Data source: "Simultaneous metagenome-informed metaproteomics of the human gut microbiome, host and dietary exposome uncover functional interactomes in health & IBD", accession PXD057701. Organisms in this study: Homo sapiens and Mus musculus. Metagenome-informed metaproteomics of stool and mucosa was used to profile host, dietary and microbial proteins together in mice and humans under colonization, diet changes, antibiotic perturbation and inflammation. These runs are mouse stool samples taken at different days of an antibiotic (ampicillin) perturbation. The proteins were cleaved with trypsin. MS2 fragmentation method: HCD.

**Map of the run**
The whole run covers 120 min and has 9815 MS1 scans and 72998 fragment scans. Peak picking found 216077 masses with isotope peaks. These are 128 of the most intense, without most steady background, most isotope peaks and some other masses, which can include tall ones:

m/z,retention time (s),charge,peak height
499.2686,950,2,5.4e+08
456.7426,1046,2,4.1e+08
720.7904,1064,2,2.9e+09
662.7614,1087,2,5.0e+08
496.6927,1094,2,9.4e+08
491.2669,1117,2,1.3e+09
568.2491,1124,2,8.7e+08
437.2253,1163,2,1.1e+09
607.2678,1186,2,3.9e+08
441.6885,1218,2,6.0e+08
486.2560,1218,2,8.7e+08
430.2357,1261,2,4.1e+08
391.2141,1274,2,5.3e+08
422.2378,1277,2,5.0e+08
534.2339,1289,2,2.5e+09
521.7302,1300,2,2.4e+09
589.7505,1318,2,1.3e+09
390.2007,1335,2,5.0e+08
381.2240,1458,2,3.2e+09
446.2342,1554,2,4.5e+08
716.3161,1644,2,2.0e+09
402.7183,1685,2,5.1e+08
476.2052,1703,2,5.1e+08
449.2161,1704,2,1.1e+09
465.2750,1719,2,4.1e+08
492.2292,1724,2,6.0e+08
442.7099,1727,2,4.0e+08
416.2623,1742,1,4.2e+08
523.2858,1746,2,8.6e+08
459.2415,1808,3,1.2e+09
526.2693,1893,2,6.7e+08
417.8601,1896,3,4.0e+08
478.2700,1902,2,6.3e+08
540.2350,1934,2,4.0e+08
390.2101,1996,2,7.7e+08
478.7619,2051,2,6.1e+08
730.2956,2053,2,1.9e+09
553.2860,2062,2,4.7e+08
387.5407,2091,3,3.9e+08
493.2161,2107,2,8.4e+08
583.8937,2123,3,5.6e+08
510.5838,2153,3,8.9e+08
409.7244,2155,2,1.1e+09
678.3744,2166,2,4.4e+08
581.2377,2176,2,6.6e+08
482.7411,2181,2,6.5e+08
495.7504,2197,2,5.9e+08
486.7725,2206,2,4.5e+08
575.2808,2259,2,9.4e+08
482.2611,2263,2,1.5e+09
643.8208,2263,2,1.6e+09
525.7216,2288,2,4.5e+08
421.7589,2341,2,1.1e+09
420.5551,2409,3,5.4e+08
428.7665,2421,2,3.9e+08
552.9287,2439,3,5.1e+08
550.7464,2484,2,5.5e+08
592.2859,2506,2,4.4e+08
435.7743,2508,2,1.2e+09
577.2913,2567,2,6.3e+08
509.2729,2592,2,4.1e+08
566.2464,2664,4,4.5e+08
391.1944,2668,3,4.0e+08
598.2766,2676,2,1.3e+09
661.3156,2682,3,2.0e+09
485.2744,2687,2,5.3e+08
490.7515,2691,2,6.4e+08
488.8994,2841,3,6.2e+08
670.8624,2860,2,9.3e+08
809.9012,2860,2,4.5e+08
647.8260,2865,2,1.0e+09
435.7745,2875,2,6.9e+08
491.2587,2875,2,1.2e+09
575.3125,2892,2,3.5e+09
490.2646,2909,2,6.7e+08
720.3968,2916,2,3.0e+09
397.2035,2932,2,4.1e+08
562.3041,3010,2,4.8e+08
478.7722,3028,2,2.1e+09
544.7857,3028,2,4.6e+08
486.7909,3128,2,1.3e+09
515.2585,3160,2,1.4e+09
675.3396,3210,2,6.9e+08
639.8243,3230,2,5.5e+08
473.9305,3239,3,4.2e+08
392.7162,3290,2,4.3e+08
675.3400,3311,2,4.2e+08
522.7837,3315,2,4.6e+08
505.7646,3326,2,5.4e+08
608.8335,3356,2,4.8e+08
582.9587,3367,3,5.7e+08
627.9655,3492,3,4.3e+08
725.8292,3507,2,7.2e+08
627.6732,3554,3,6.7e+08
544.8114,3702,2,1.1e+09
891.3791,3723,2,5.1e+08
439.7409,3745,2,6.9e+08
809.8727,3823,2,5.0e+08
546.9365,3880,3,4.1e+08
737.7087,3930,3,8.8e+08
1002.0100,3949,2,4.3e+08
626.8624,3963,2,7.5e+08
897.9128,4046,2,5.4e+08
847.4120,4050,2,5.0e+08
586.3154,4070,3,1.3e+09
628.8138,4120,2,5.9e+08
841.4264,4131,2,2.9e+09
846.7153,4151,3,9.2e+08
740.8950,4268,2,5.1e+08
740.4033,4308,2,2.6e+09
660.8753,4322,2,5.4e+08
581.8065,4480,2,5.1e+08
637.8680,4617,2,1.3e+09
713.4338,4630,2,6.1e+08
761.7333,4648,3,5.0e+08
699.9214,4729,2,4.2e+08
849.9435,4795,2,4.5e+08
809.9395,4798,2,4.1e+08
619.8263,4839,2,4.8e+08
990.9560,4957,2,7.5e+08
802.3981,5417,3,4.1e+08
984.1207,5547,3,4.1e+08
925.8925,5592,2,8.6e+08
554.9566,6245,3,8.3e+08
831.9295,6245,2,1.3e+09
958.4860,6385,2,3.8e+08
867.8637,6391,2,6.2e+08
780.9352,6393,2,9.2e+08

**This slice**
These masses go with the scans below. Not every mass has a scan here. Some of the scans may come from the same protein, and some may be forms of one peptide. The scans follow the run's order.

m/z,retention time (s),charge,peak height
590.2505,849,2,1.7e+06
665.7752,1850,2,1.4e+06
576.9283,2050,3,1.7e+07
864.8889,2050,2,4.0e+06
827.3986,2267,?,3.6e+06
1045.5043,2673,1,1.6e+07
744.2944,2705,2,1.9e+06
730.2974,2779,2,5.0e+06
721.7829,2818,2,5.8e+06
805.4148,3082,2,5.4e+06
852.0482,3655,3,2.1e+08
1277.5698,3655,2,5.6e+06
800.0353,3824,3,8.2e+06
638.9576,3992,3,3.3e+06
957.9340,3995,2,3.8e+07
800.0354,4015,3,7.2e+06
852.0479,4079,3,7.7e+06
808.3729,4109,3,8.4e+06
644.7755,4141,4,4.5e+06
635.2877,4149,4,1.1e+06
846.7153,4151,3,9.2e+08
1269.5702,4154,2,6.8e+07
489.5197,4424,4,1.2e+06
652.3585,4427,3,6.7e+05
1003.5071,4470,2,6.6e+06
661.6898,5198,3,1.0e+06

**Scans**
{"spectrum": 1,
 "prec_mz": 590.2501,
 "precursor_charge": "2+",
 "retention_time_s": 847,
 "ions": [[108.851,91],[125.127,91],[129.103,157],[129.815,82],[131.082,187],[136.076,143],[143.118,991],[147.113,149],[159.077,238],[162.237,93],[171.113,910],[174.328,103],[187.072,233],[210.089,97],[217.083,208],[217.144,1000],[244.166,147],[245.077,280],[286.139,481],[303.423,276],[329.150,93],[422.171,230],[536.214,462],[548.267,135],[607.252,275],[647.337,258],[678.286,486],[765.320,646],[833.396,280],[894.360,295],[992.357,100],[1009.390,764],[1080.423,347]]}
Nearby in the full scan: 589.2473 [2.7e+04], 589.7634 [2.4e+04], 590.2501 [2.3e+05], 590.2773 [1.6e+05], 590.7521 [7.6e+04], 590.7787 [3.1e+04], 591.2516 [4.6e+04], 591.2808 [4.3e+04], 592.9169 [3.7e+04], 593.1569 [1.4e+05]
Putative peptide: VADESAANC[Carbamidomethyl]DK
Chance of being right: 99%
Annotation: {"y1-H2O": 129.103, "SA-CO internal": 131.082, "a2": 143.118, "y1": 147.113, "SA internal": 159.077, "b2": 171.113, "AD internal": 187.072, "ES internal": 217.083, "DE internal": 245.077, "b3": 286.139, "y3": 422.171, "y4": 536.214, "y5": 607.252, "y6": 678.286, "y7": 765.320, "y8": 894.360, "y9-NH3": 992.357, "y9": 1009.390, "y10": 1080.423}

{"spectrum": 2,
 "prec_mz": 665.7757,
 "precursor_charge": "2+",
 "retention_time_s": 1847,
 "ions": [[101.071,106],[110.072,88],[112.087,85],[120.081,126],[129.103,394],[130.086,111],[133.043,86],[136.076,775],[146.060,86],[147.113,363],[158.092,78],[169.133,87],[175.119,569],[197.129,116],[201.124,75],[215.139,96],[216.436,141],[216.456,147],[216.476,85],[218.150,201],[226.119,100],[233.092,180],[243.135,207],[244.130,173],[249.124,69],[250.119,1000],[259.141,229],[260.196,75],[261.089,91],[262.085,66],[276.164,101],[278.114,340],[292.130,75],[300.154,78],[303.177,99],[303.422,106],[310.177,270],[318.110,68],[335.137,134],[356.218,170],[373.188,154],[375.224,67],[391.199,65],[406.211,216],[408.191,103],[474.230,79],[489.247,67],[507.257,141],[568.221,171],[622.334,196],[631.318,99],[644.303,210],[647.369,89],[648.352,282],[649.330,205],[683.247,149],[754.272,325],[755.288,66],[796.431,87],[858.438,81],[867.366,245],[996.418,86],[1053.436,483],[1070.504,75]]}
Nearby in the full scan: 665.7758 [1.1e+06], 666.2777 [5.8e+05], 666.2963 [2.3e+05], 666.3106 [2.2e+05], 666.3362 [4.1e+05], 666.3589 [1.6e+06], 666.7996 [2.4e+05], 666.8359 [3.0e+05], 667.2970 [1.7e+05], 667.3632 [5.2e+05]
Putative peptide: NYGELADC[Carbamidomethyl]C[Carbamidomethyl]TK
Chance of being right: 99%
Annotation: {"y1-H2O": 129.103, "y1-NH3": 130.086, "imm C(cam)": 133.043, "imm Y": 136.076, "y1": 147.113, "a2": 250.119, "b2-NH3": 261.089, "b2": 278.114, "GEL internal": 300.154, "b3-NH3": 318.110, "b3": 335.137, "y3": 408.191, "y4": 568.221, "y5": 683.247, "y6": 754.272, "y7": 867.366, "y8": 996.418, "y9": 1053.436}

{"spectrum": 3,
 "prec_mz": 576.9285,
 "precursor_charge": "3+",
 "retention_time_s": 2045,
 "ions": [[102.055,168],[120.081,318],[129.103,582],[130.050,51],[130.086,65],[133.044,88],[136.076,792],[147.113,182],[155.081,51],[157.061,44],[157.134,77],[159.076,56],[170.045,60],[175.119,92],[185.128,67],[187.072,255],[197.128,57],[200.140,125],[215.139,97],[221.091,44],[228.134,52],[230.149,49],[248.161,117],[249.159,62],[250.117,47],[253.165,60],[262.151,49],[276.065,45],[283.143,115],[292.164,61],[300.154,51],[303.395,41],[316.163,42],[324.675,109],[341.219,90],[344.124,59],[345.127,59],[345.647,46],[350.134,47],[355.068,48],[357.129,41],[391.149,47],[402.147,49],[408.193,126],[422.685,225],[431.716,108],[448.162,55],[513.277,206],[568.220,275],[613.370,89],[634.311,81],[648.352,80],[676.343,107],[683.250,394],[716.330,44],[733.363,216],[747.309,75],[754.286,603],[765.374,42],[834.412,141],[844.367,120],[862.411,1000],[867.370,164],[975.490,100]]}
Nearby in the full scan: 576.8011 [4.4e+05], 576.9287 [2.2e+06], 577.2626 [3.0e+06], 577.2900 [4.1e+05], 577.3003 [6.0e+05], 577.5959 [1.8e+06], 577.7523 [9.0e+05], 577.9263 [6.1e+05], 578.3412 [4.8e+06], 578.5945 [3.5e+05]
Relative to scan 2, the neutral mass is about 398.23 Da heavier. The peaks in common include that scan's y1, y3, y4, y5, y6 and y7. Moved by the same mass: that scan's b2 to 676.343 (b5 here), b3 to 733.363 (b6 here).
Putative peptide: LRENYGELADC[Carbamidomethyl]C[Carbamidomethyl]TK
Chance of being right: 99%
Annotation: {"imm E": 102.055, "y1-H2O": 129.103, "y1-NH3": 130.086, "imm C(cam)": 133.044, "imm Y": 136.076, "y1": 147.113, "LA-CO internal": 157.134, "GE-CO internal": 159.076, "LA internal": 185.128, "GE internal": 187.072, "YG internal": 221.091, "y2-H2O": 230.149, "y2": 248.161, "b2-NH3": 253.165, "DC[Carbamidomethyl] internal": 276.065, "GEL internal": 300.154, "YGE internal": 350.134, "y3": 408.193, "b4": 513.277, "y4": 568.220, "a5": 648.352, "b5": 676.343, "y5": 683.250, "b6-NH3": 716.330, "b6": 733.363, "y6": 754.286, "a7": 834.412, "b7": 862.411, "y7": 867.370, "b8": 975.490}

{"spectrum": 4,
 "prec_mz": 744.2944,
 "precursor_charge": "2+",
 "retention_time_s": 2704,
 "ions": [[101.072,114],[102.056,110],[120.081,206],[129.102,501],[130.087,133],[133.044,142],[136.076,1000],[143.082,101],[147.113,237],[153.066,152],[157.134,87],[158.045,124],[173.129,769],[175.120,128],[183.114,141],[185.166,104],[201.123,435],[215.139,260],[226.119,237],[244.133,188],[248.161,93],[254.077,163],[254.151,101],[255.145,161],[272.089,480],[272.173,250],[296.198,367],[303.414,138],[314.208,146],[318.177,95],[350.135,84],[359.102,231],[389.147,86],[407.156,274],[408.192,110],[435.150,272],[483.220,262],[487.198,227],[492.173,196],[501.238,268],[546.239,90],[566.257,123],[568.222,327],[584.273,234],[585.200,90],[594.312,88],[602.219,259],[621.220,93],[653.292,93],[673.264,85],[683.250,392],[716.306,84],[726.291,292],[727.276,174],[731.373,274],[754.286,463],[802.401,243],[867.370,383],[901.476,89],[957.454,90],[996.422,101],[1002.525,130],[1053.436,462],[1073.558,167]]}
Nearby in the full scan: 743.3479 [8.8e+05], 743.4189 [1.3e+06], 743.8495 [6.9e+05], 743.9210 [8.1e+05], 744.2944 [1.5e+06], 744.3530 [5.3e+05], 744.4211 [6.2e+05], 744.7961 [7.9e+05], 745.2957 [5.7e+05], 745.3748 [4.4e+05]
Compared with scan 2, the neutral mass is about 157.04 Da heavier. Recurring here: scan 2's y1, y3, y4, y5, y6, y7, y8 and y9. Shifted by that mass: scan 2's b2 to 435.150 (b3 here), b3 to 492.173 (b4 here).
Putative peptide: [Formyl]-ENYGELADC[Carbamidomethyl]C[Carbamidomethyl]TK
Chance of being right: 90%
Annotation: {"imm E": 102.056, "y1-H2O": 129.102, "y1-NH3": 130.087, "imm C(cam)": 133.044, "imm Y": 136.076, "y1": 147.113, "b1": 158.045, "y2": 248.161, "b2-H2O": 254.077, "b2": 272.089, "YGE internal": 350.135, "a3": 407.156, "y3": 408.192, "b3": 435.150, "b4": 492.173, "y4": 568.222, "b5": 621.220, "y5": 683.250, "y6": 754.286, "y7": 867.370, "y8": 996.422, "y9": 1053.436}

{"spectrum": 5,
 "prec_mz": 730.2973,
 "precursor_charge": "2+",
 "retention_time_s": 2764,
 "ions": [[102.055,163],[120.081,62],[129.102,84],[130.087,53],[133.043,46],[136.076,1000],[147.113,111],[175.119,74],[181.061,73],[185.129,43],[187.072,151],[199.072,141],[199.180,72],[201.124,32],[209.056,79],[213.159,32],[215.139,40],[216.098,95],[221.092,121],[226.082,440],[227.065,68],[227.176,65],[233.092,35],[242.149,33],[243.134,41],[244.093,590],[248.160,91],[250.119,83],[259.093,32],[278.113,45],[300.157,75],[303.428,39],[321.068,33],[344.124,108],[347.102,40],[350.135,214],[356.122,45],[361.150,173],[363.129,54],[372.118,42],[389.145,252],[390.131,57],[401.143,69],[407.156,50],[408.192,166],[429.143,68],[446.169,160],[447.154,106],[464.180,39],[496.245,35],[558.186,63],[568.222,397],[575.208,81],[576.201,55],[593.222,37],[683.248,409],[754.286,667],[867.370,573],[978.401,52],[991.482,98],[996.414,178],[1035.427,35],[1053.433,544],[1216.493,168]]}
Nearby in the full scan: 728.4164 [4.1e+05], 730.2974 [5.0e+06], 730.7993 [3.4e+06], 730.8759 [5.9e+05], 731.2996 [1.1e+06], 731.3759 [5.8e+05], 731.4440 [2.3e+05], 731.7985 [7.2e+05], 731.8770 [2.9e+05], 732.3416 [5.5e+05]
Relative to scan 4, the neutral mass is about 27.99 Da lighter. Shared peaks include that scan's y2, y3, y4, y5, y6, y7, y8 and y9. Moved by the same mass: scan 4's b2 to 244.093, b3 to 407.156, b4 to 464.180, b5 to 593.222.
Putative peptide: ENYGELADC[Carbamidomethyl]C[Carbamidomethyl]TK
Chance of being right: 99%
Annotation: {"a1": 102.055, "y1-H2O": 129.102, "y1-NH3": 130.087, "imm C(cam)": 133.043, "imm Y": 136.076, "y1": 147.113, "LA internal": 185.129, "GE internal": 187.072, "EL-CO internal": 215.139, "a2": 216.098, "YG internal": 221.092, "b2-H2O": 226.082, "b2-NH3": 227.065, "EL internal": 243.134, "b2": 244.093, "y2": 248.160, "NY-CO internal": 250.119, "NY internal": 278.113, "GEL internal": 300.157, "C[Carbamidomethyl]C[Carbamidomethyl] internal": 321.068, "ADC[Carbamidomethyl] internal": 347.102, "YGE internal": 350.135, "b3-H2O": 389.145, "b3-NH3": 390.131, "b3": 407.156, "y3": 408.192, "b4-H2O": 446.169, "b4-NH3": 447.154, "b4": 464.180, "y4": 568.222, "b5-H2O": 575.208, "b5": 593.222, "y5": 683.248, "y6": 754.286, "y7": 867.370, "y8-H2O": 978.401, "y8": 996.414, "y9-H2O": 1035.427, "y9": 1053.433, "y10": 1216.493}

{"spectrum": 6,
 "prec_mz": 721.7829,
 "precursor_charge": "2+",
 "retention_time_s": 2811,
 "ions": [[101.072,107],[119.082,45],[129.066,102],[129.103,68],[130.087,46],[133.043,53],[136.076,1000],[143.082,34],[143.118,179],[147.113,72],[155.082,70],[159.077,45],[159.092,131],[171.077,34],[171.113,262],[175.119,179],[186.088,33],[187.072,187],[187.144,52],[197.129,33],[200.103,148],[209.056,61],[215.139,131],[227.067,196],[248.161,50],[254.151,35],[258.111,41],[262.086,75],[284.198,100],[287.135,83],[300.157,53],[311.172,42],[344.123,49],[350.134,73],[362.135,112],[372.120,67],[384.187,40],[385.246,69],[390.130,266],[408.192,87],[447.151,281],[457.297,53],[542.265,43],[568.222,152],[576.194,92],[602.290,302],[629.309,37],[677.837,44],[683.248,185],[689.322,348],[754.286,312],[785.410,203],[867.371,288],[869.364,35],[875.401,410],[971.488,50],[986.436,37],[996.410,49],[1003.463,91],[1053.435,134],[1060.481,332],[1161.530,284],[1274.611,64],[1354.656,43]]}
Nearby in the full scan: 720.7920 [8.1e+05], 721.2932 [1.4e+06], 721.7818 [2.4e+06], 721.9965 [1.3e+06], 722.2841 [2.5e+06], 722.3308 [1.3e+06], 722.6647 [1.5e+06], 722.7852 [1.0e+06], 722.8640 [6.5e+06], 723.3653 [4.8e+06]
Against scan 5, this peptide measures about 17.03 Da lighter. The peaks in common include scan 5's y2, y3, y4, y5, y6, y7, y8 and y9. Shifted by that mass: that scan's b2 to 227.067, b3 to 390.130, b4 to 447.151, b5 to 576.194.
Putative peptide: EN[Ammonia-loss]YGELADC[Carbamidomethyl]C[Carbamidomethyl]TK
Chance of being right: 75%
Next best: anything else, probability 25%
Annotation: {"y1-H2O": 129.103, "y1-NH3": 130.087, "imm C(cam)": 133.043, "imm Y": 136.076, "y1": 147.113, "GE-CO internal": 159.077, "GE internal": 187.072, "b2-H2O": 209.056, "b2": 227.067, "y2": 248.161, "C[Carbamidomethyl]T internal": 262.086, "GEL internal": 300.157, "YGE internal": 350.134, "a3": 362.135, "b3-H2O": 372.120, "b3": 390.130, "y3": 408.192, "b4": 447.151, "y4": 568.222, "b5": 576.194, "y5": 683.248, "y6": 754.286, "y7": 867.371, "y8": 996.410, "y9": 1053.435}

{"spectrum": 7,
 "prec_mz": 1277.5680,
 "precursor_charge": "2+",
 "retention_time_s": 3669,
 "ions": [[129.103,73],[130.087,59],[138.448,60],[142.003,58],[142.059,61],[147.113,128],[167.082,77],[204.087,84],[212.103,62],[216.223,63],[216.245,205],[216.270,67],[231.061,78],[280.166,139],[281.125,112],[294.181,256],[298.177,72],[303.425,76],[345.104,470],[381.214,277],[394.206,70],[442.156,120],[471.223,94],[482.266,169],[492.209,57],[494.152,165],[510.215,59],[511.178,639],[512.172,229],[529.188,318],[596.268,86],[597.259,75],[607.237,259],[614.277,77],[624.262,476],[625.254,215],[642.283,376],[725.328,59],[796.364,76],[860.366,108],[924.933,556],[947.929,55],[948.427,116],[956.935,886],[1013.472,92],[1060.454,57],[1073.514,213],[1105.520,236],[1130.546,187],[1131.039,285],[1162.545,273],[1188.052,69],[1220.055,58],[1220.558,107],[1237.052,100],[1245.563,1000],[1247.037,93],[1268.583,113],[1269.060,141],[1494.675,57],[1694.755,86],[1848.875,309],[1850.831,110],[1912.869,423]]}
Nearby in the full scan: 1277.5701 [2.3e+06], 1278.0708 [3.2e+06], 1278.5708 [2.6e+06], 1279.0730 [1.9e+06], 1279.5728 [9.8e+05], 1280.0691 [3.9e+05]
Putative peptide: DDNPSLPPFERPEAEAM[Oxidation]C[Carbamidomethyl]TSFK
Chance of being right: 99%
Annotation: {"y1-H2O": 129.103, "y1-NH3": 130.087, "y1": 147.113, "NP internal": 212.103, "b2": 231.061, "PSL-H2O internal": 280.166, "y2": 294.181, "PSL internal": 298.177, "b3": 345.104, "y3": 381.214, "b4": 442.156, "PPFE internal": 471.223, "y4": 482.266, "b5-H2O": 511.178, "b5-NH3": 512.172, "b5": 529.188, "a6": 614.277, "b6-H2O": 624.262, "b6-NH3": 625.254, "b6": 642.283, "y6-CH4SO": 725.328, "y7-CH4SO": 796.364, "y7": 860.366, "b17-H2O²⁺": 947.929, "b17-NH3²⁺": 948.427, "b17²⁺": 956.935, "y17²⁺": 1013.472, "y9": 1060.454, "y19-CH4SO²⁺": 1073.514, "y19²⁺": 1105.520, "y20-CH4SO²⁺": 1130.546, "y20-CH4SO²⁺ M+1": 1131.039, "y20²⁺": 1162.545, "y21-CH4SO²⁺": 1188.052, "y21²⁺": 1220.055, "y21²⁺ M+1": 1220.558, "parent-CH4SO²⁺": 1245.563, "b11": 1268.583, "parent-NH3²⁺": 1269.060, "b13": 1494.675, "b15": 1694.755, "b17": 1912.869}

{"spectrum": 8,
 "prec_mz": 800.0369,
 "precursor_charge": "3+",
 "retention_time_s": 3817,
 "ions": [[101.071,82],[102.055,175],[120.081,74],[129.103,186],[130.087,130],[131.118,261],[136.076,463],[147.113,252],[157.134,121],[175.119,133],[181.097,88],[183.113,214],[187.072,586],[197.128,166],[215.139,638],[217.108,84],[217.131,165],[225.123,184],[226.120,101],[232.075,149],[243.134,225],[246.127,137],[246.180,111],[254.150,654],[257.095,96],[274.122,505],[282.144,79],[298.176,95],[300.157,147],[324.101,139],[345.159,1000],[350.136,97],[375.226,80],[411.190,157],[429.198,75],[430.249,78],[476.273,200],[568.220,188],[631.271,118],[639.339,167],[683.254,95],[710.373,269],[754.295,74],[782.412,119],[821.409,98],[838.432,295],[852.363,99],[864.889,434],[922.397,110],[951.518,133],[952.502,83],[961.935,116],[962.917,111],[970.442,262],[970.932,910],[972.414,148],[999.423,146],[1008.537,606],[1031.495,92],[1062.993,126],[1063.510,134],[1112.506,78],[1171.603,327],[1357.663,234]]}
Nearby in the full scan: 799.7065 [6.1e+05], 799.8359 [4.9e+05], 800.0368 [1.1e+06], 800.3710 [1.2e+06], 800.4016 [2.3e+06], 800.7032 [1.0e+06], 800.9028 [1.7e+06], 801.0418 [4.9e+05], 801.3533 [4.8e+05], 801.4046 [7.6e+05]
Relative to scan 3, this peptide measures about 669.33 Da heavier. Recurring here: that scan's y1, y4, y5 and y6.
Putative peptide: LC[Carbamidomethyl]AIPN[Deamidated]LRENYGELADC[Carbamidomethyl]C[Carbamidomethyl]TK
Chance of being right: 85%
Next best: anything else, probability 15%
Annotation: {"imm E": 102.055, "y1-H2O": 129.103, "y1-NH3": 130.087, "imm Y": 136.076, "y1": 147.113, "a2": 246.127, "b2": 274.122, "GEL-H2O internal": 282.144, "GEL internal": 300.157, "b3": 345.159, "YGE internal": 350.136, "ELAD internal": 429.198, "y4": 568.220, "y5": 683.254, "y6": 754.295, "y14²⁺": 864.889, "y15²⁺": 922.397, "y16-H2O²⁺": 961.935, "y16²⁺": 970.932, "y18²⁺": 1062.993}

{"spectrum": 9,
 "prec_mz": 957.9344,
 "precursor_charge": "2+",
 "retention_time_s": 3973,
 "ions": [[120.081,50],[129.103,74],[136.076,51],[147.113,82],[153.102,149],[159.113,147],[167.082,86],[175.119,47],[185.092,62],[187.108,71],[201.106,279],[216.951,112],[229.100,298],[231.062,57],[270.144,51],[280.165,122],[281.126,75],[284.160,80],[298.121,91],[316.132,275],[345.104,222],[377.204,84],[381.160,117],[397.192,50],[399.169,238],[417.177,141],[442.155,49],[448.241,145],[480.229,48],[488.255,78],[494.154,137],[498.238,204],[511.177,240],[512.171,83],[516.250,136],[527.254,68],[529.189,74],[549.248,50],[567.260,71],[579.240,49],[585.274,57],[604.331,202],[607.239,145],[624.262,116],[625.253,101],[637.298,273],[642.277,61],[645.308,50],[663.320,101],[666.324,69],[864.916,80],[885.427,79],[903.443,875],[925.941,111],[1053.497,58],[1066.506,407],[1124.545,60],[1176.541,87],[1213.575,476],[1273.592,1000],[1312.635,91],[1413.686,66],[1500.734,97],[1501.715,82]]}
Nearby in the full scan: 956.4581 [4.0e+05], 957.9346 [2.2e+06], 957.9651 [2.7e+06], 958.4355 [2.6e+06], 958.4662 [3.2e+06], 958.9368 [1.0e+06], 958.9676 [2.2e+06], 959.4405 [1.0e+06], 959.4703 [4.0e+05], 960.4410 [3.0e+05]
Compared with scan 7, this peptide measures about 639.27 Da lighter. Recurring here: scan 7's b2, b3, b4, b5 and b6.
Putative peptide: DDNPSLPPFERPEAEAM
Chance of being right: 90%
Annotation: {"imm F": 120.081, "b2": 231.062, "b3": 345.104, "b4": 442.155, "b5-H2O": 511.177, "b5-NH3": 512.171, "b5": 529.189, "b6-H2O": 624.262, "b6-NH3": 625.253, "y11²⁺": 637.298, "b6": 642.277, "y10": 1176.541, "y11": 1273.592}

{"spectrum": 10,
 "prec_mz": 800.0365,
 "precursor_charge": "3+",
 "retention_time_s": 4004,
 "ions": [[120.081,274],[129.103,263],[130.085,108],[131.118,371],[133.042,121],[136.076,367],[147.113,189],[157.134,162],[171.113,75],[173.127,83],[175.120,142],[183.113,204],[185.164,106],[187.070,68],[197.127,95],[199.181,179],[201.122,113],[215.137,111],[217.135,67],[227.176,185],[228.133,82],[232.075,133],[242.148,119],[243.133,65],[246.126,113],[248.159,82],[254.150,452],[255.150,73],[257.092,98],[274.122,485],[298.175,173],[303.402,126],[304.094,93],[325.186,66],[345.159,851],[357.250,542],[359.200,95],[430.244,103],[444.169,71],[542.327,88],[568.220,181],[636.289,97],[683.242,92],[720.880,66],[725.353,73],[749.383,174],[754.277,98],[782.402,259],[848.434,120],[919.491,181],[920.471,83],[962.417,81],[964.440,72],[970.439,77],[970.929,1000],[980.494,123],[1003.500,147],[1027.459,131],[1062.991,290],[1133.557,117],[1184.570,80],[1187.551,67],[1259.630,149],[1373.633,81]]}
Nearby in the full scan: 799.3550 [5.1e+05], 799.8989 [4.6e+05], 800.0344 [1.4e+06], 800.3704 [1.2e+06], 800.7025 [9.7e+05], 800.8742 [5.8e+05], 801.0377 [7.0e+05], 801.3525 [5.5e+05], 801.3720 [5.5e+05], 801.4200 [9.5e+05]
Same precursor as scan 8, but 3 min later. A modification may sit on another residue here, which would move the fragments between the two sites. Recurring here: scan 8's b2, b3, y1, y4, y5, y6, y16²⁺ and y18²⁺.
Putative peptide: LC[Carbamidomethyl]AIPNLREN[Deamidated]YGELADC[Carbamidomethyl]C[Carbamidomethyl]TK
Chance of being right: 60%
Next best: LC[Carbamidomethyl]AIPN[Deamidated]LRENYGELADC[Carbamidomethyl]C[Carbamidomethyl]TK, probability 25%; anything else, probability 15%
These differ only in where the modification sits.
Annotation (best match): {"y1-H2O": 129.103, "y1-NH3": 130.085, "imm C(cam)": 133.042, "imm Y": 136.076, "y1": 147.113, "a2": 246.126, "y2": 248.159, "b2": 274.122, "IPN internal": 325.186, "b3": 345.159, "y4": 568.220, "y5": 683.242, "PNLREN[Deamidated] internal": 725.353, "y6": 754.277, "y16-NH3²⁺": 962.417, "y16²⁺": 970.929, "y17²⁺": 1027.459, "y18²⁺": 1062.991}

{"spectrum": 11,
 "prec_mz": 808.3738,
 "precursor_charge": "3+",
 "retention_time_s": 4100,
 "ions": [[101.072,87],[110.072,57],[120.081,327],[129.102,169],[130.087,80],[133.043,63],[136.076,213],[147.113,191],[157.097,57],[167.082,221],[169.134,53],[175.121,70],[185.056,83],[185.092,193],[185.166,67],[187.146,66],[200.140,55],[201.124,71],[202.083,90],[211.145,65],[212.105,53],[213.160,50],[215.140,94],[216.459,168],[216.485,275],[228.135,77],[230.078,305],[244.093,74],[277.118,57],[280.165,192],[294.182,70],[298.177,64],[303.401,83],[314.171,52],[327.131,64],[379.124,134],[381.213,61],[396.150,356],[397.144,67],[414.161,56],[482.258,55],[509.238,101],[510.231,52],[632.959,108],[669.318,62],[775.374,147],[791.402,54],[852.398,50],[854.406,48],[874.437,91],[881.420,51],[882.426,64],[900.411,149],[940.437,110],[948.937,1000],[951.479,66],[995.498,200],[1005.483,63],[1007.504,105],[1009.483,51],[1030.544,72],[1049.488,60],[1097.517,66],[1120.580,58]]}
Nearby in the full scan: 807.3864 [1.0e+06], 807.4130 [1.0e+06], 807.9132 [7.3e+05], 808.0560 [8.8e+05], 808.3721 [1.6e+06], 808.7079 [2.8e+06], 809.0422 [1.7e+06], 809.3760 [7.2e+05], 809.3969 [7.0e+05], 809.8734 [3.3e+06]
Compared with scan 7, the neutral mass is about 131.02 Da lighter. The peaks in common include that scan's y1, y2, y3 and y4.
Putative peptide: DNPSLPPFERPEAEAMC[Carbamidomethyl]TSFK
Chance of being right: 90%
Annotation: {"imm F": 120.081, "y1-H2O": 129.102, "y1-NH3": 130.087, "imm C(cam)": 133.043, "y1": 147.113, "PS-CO internal": 157.097, "PS-H2O internal": 167.082, "PS internal": 185.092, "SL internal": 201.124, "a2": 202.083, "LP internal": 211.145, "NP internal": 212.105, "b2": 230.078, "FE internal": 277.118, "PSL-H2O internal": 280.165, "y2": 294.182, "PSL internal": 298.177, "b3": 327.131, "y3": 381.213, "b4-H2O": 396.150, "b4": 414.161, "y4": 482.258, "b5-H2O": 509.238, "y15²⁺": 900.411, "y16²⁺": 948.937, "y17²⁺": 1005.483, "y19²⁺": 1097.517}

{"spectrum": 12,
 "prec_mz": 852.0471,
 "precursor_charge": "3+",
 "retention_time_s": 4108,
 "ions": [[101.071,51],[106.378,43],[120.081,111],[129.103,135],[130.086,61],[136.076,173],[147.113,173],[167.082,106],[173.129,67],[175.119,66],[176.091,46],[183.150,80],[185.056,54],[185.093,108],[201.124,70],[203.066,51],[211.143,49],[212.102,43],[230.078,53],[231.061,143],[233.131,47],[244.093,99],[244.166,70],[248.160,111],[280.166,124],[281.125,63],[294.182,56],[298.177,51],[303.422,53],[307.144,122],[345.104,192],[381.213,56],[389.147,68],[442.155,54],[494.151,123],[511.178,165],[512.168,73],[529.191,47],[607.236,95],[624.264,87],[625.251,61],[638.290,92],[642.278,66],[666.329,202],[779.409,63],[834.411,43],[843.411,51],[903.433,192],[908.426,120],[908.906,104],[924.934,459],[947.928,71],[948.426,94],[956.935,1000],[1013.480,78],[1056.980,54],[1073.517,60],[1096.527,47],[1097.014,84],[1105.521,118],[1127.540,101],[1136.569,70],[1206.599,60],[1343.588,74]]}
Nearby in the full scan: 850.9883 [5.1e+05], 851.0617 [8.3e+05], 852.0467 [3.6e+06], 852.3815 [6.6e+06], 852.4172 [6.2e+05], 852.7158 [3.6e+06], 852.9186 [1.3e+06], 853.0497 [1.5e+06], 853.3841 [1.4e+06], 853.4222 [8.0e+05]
The same neutral mass as scan 7, at another charge, but 7 min later. The peaks in common include scan 7's b5, b6, b17²⁺, y1, y2, y3, y17²⁺ and y19²⁺.
Putative peptide: DDNPSLPPFERPEAEAM[Oxidation]C[Carbamidomethyl]TSFK
Chance of being right: 90%
Annotation: {"imm F": 120.081, "y1-H2O": 129.103, "y1-NH3": 130.086, "y1": 147.113, "PS-H2O internal": 167.082, "SL-CO internal": 173.129, "LP-CO internal": 183.150, "PS internal": 185.093, "SL internal": 201.124, "a2": 203.066, "LP internal": 211.143, "NP internal": 212.102, "DN internal": 230.078, "b2": 231.061, "PSL-H2O internal": 280.166, "y2": 294.182, "PSL internal": 298.177, "b3": 345.104, "y3": 381.213, "b4": 442.155, "b5-H2O": 511.178, "b5-NH3": 512.168, "b5": 529.191, "b6-H2O": 624.264, "b6-NH3": 625.251, "b6": 642.278, "b17-H2O²⁺": 947.928, "b17-NH3²⁺": 948.426, "b17²⁺": 956.935, "y17²⁺": 1013.480, "y18²⁺": 1056.980, "y19-CH4SO²⁺": 1073.517, "y19-H2O²⁺": 1096.527, "y19-NH3²⁺": 1097.014, "y19²⁺": 1105.521}

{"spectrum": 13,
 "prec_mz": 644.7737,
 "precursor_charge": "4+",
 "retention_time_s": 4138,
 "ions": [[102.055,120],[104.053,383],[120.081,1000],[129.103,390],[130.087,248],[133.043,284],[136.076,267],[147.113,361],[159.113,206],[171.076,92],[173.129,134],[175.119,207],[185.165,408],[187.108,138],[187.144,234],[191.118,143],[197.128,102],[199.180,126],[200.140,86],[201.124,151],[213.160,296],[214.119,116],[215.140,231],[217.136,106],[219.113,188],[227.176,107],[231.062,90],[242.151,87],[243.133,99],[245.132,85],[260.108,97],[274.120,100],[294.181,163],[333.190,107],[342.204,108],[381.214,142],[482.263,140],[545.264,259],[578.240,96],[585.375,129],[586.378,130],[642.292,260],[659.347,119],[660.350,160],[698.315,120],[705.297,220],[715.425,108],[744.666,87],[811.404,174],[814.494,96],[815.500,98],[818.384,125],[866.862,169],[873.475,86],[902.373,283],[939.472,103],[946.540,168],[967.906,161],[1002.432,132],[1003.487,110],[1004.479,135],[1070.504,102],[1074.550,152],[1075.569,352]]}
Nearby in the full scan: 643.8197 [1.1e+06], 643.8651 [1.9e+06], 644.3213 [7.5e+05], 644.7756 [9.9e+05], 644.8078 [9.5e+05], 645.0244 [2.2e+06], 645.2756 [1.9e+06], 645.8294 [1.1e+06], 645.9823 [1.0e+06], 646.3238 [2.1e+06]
Putative peptide: DDNPSLPPFERPEAEAMC[Carbamidomethyl]TSFK and a calcium ion in place of two protons (+37.947 Da), position not fixed by the fragments
Chance of being right: 40%
Next best: anything else, probability 60%
Annotation: {"imm E": 102.055, "imm M": 104.053, "imm F": 120.081, "y1-H2O": 129.103, "y1-NH3": 130.087, "imm C(cam)": 133.043, "y1": 147.113, "b2": 231.062, "y2": 294.181, "y3": 381.214, "y4": 482.263, "y10-H2O²⁺": 578.240, "y5": 642.292, "y19³⁺": 744.666, "b15²⁺": 866.862, "b16²⁺": 902.373, "b17²⁺": 967.906}

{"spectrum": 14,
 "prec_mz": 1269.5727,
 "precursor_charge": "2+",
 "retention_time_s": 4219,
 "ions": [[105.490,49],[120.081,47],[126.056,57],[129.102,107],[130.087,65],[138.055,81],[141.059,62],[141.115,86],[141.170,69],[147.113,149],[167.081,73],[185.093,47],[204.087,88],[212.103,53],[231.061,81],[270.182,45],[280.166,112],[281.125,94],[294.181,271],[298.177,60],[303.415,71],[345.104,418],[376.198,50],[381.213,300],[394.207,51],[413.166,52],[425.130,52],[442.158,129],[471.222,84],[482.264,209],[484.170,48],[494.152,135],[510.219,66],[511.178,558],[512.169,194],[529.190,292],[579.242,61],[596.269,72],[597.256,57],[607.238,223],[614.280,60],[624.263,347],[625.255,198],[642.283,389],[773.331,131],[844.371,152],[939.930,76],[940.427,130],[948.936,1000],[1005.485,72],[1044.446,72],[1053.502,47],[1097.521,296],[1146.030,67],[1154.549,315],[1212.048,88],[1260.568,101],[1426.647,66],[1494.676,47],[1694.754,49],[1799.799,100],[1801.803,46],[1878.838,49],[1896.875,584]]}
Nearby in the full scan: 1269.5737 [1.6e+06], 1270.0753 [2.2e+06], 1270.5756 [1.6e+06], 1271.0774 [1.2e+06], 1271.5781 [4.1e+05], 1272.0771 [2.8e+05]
Against scan 12, this peptide measures about 15.99 Da lighter. Recurring here: that scan's b2, b3, b4, b5, b6, y1, y2 and y3. Moved by the same mass, divided by the ion's charge: scan 12's b17²⁺ to 948.936, y17²⁺ to 1005.485, y19²⁺ to 1097.521.
Putative peptide: DDNPSLPPFERPEAEAMC[Carbamidomethyl]TSFK
Chance of being right: 99%
Annotation: {"imm F": 120.081, "y1-H2O": 129.102, "y1-NH3": 130.087, "y1": 147.113, "PS-H2O internal": 167.081, "PS internal": 185.093, "NP internal": 212.103, "b2": 231.061, "PSL-H2O internal": 280.166, "y2": 294.181, "PSL internal": 298.177, "b3": 345.104, "y3": 381.213, "b4-NH3": 425.130, "b4": 442.158, "PPFE internal": 471.222, "y4": 482.264, "b5-H2O": 511.178, "b5-NH3": 512.169, "b5": 529.190, "a6": 614.280, "b6-H2O": 624.263, "b6-NH3": 625.255, "b6": 642.283, "y6": 773.331, "y7": 844.371, "b17-H2O²⁺": 939.930, "b17-NH3²⁺": 940.427, "b17²⁺": 948.936, "y17²⁺": 1005.485, "y9": 1044.446, "y19²⁺": 1097.521, "y20-NH3²⁺": 1146.030, "y20²⁺": 1154.549, "y21²⁺": 1212.048, "parent-H2O²⁺": 1260.568, "y12": 1426.647, "b13": 1494.676, "b15": 1694.754, "y15": 1799.799, "b17-H2O": 1878.838, "b17": 1896.875}

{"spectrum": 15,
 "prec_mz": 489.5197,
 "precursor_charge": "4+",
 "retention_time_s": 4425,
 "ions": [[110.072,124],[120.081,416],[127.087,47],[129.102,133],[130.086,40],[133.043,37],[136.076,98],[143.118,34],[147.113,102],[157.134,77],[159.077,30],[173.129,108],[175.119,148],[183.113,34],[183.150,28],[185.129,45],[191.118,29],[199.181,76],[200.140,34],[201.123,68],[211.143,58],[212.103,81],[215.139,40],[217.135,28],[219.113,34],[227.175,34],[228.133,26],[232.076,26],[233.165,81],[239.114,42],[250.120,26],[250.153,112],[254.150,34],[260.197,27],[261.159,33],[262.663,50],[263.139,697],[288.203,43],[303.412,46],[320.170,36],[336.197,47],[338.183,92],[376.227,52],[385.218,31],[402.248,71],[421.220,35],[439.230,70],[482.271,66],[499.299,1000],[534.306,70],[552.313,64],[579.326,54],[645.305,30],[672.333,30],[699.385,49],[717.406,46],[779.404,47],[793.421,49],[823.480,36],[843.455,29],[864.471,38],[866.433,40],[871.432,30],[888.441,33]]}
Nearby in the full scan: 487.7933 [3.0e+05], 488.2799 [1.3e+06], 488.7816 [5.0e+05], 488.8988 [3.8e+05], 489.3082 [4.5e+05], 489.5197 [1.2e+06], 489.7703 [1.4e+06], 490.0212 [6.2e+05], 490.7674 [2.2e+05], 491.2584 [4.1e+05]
Putative peptide: SLHTLFGDKLC[Carbamidomethyl]AIPNLR
Chance of being right: 99%
Annotation: {"imm H": 110.072, "imm F": 120.081, "imm C(cam)": 133.043, "AI-CO internal": 157.134, "a2": 173.129, "y1": 175.119, "b2-H2O": 183.113, "IP-CO internal": 183.150, "AI internal": 185.129, "NL-CO internal": 200.140, "b2": 201.123, "IP internal": 211.143, "PN internal": 212.103, "TL internal": 215.139, "NL internal": 228.133, "C[Carbamidomethyl]A internal": 232.076, "LF-CO internal": 233.165, "HT internal": 239.114, "y4²⁺": 250.153, "LF internal": 261.159, "y2": 288.203, "b3-H2O": 320.170, "b3": 338.183, "y3-NH3": 385.218, "y3": 402.248, "b4-H2O": 421.220, "b4": 439.230, "y4-NH3": 482.271, "y4": 499.299, "b5-H2O": 534.306, "b5": 552.313, "b6": 699.385, "y7": 843.455, "b8": 871.432}

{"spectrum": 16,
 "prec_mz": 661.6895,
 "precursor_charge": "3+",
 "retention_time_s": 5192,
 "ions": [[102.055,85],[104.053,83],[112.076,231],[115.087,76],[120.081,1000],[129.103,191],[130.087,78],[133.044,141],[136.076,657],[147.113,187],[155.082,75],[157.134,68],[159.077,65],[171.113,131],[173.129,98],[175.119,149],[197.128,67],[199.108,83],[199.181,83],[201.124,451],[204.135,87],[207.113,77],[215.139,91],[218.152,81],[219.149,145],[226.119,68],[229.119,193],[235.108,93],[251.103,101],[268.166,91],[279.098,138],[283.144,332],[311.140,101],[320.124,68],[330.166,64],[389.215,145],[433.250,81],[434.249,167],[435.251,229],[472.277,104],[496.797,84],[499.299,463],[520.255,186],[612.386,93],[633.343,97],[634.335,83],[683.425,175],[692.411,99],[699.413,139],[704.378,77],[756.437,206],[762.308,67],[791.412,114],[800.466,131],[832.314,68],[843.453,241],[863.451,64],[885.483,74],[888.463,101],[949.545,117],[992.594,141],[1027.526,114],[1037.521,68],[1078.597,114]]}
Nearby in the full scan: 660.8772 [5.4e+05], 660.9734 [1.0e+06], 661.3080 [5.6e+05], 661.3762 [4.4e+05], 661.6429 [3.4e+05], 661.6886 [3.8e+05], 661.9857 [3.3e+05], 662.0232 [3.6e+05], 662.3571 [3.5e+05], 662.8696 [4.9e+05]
Putative peptide: S[Formyl]LHTLFGDKLC[Carbamidomethyl]AIPNLR
Chance of being right: 45%
Next best: [Formyl]-SLHTLFGDKLC[Carbamidomethyl]AIPNLR, probability 20%; SLHTLFGDK[Formyl]LC[Carbamidomethyl]AIPNLR, probability 15%; anything else, probability 20%
These differ only in where the modification sits.
Annotation (best match): {"imm F": 120.081, "imm C(cam)": 133.044, "y1": 175.119, "a2": 201.124, "b2": 229.119, "FGD internal": 320.124, "y4": 499.299, "y5": 612.386, "y6": 683.425, "b14²⁺": 791.412, "y7": 843.453, "b9": 1027.526}

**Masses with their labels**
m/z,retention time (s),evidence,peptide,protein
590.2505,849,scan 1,VADESAANC[Carbamidomethyl]DK,Alb
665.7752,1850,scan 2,NYGELADC[Carbamidomethyl]C[Carbamidomethyl]TK,Alb
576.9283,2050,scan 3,LRENYGELADC[Carbamidomethyl]C[Carbamidomethyl]TK,Alb
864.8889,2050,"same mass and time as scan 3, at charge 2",LRENYGELADC[Carbamidomethyl]C[Carbamidomethyl]TK,Alb
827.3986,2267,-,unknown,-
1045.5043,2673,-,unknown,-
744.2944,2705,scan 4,[Formyl]-ENYGELADC[Carbamidomethyl]C[Carbamidomethyl]TK,Alb
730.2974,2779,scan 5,ENYGELADC[Carbamidomethyl]C[Carbamidomethyl]TK,Alb
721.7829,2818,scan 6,EN[Ammonia-loss]YGELADC[Carbamidomethyl]C[Carbamidomethyl]TK (uncertain),"Alb, if the peptide is right"
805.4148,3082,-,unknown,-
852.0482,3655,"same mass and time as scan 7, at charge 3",DDNPSLPPFERPEAEAM[Oxidation]C[Carbamidomethyl]TSFK,Alb
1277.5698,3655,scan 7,DDNPSLPPFERPEAEAM[Oxidation]C[Carbamidomethyl]TSFK,Alb
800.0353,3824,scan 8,LC[Carbamidomethyl]AIPN[Deamidated]LRENYGELADC[Carbamidomethyl]C[Carbamidomethyl]TK,Alb
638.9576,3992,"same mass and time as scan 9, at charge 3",DDNPSLPPFERPEAEAM,Alb
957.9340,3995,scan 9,DDNPSLPPFERPEAEAM,Alb
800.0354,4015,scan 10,LC[Carbamidomethyl]AIPNLREN[Deamidated]YGELADC[Carbamidomethyl]C[Carbamidomethyl]TK (site uncertain),Alb
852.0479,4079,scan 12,DDNPSLPPFERPEAEAM[Oxidation]C[Carbamidomethyl]TSFK,Alb
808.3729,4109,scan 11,DNPSLPPFERPEAEAMC[Carbamidomethyl]TSFK,Alb
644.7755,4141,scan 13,"DDNPSLPPFERPEAEAMC[Carbamidomethyl]TSFK, carrying a calcium ion in place of two protons (+37.947 Da) at an undetermined site (only a guess)","Alb, if the peptide is right"
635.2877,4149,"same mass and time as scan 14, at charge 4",DDNPSLPPFERPEAEAMC[Carbamidomethyl]TSFK,Alb
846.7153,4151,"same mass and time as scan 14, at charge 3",DDNPSLPPFERPEAEAMC[Carbamidomethyl]TSFK,Alb
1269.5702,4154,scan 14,DDNPSLPPFERPEAEAMC[Carbamidomethyl]TSFK,Alb
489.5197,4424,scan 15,SLHTLFGDKLC[Carbamidomethyl]AIPNLR,Alb
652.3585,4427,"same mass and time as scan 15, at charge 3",SLHTLFGDKLC[Carbamidomethyl]AIPNLR,Alb
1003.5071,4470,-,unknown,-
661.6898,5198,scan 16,S[Formyl]LHTLFGDKLC[Carbamidomethyl]AIPNLR (only a guess),"Alb, if the peptide is right"

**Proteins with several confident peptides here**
- Scans 1, 2, 3, 4, 5, 7, 8, 9, 10, 11, 12, 14 and 15: 9 peptides of Albumin (Alb, P07724, Mus musculus). These scans cover residues 78-117 and 131-152 of its 608 residues. Scans 6, 13 and 16 may belong here too.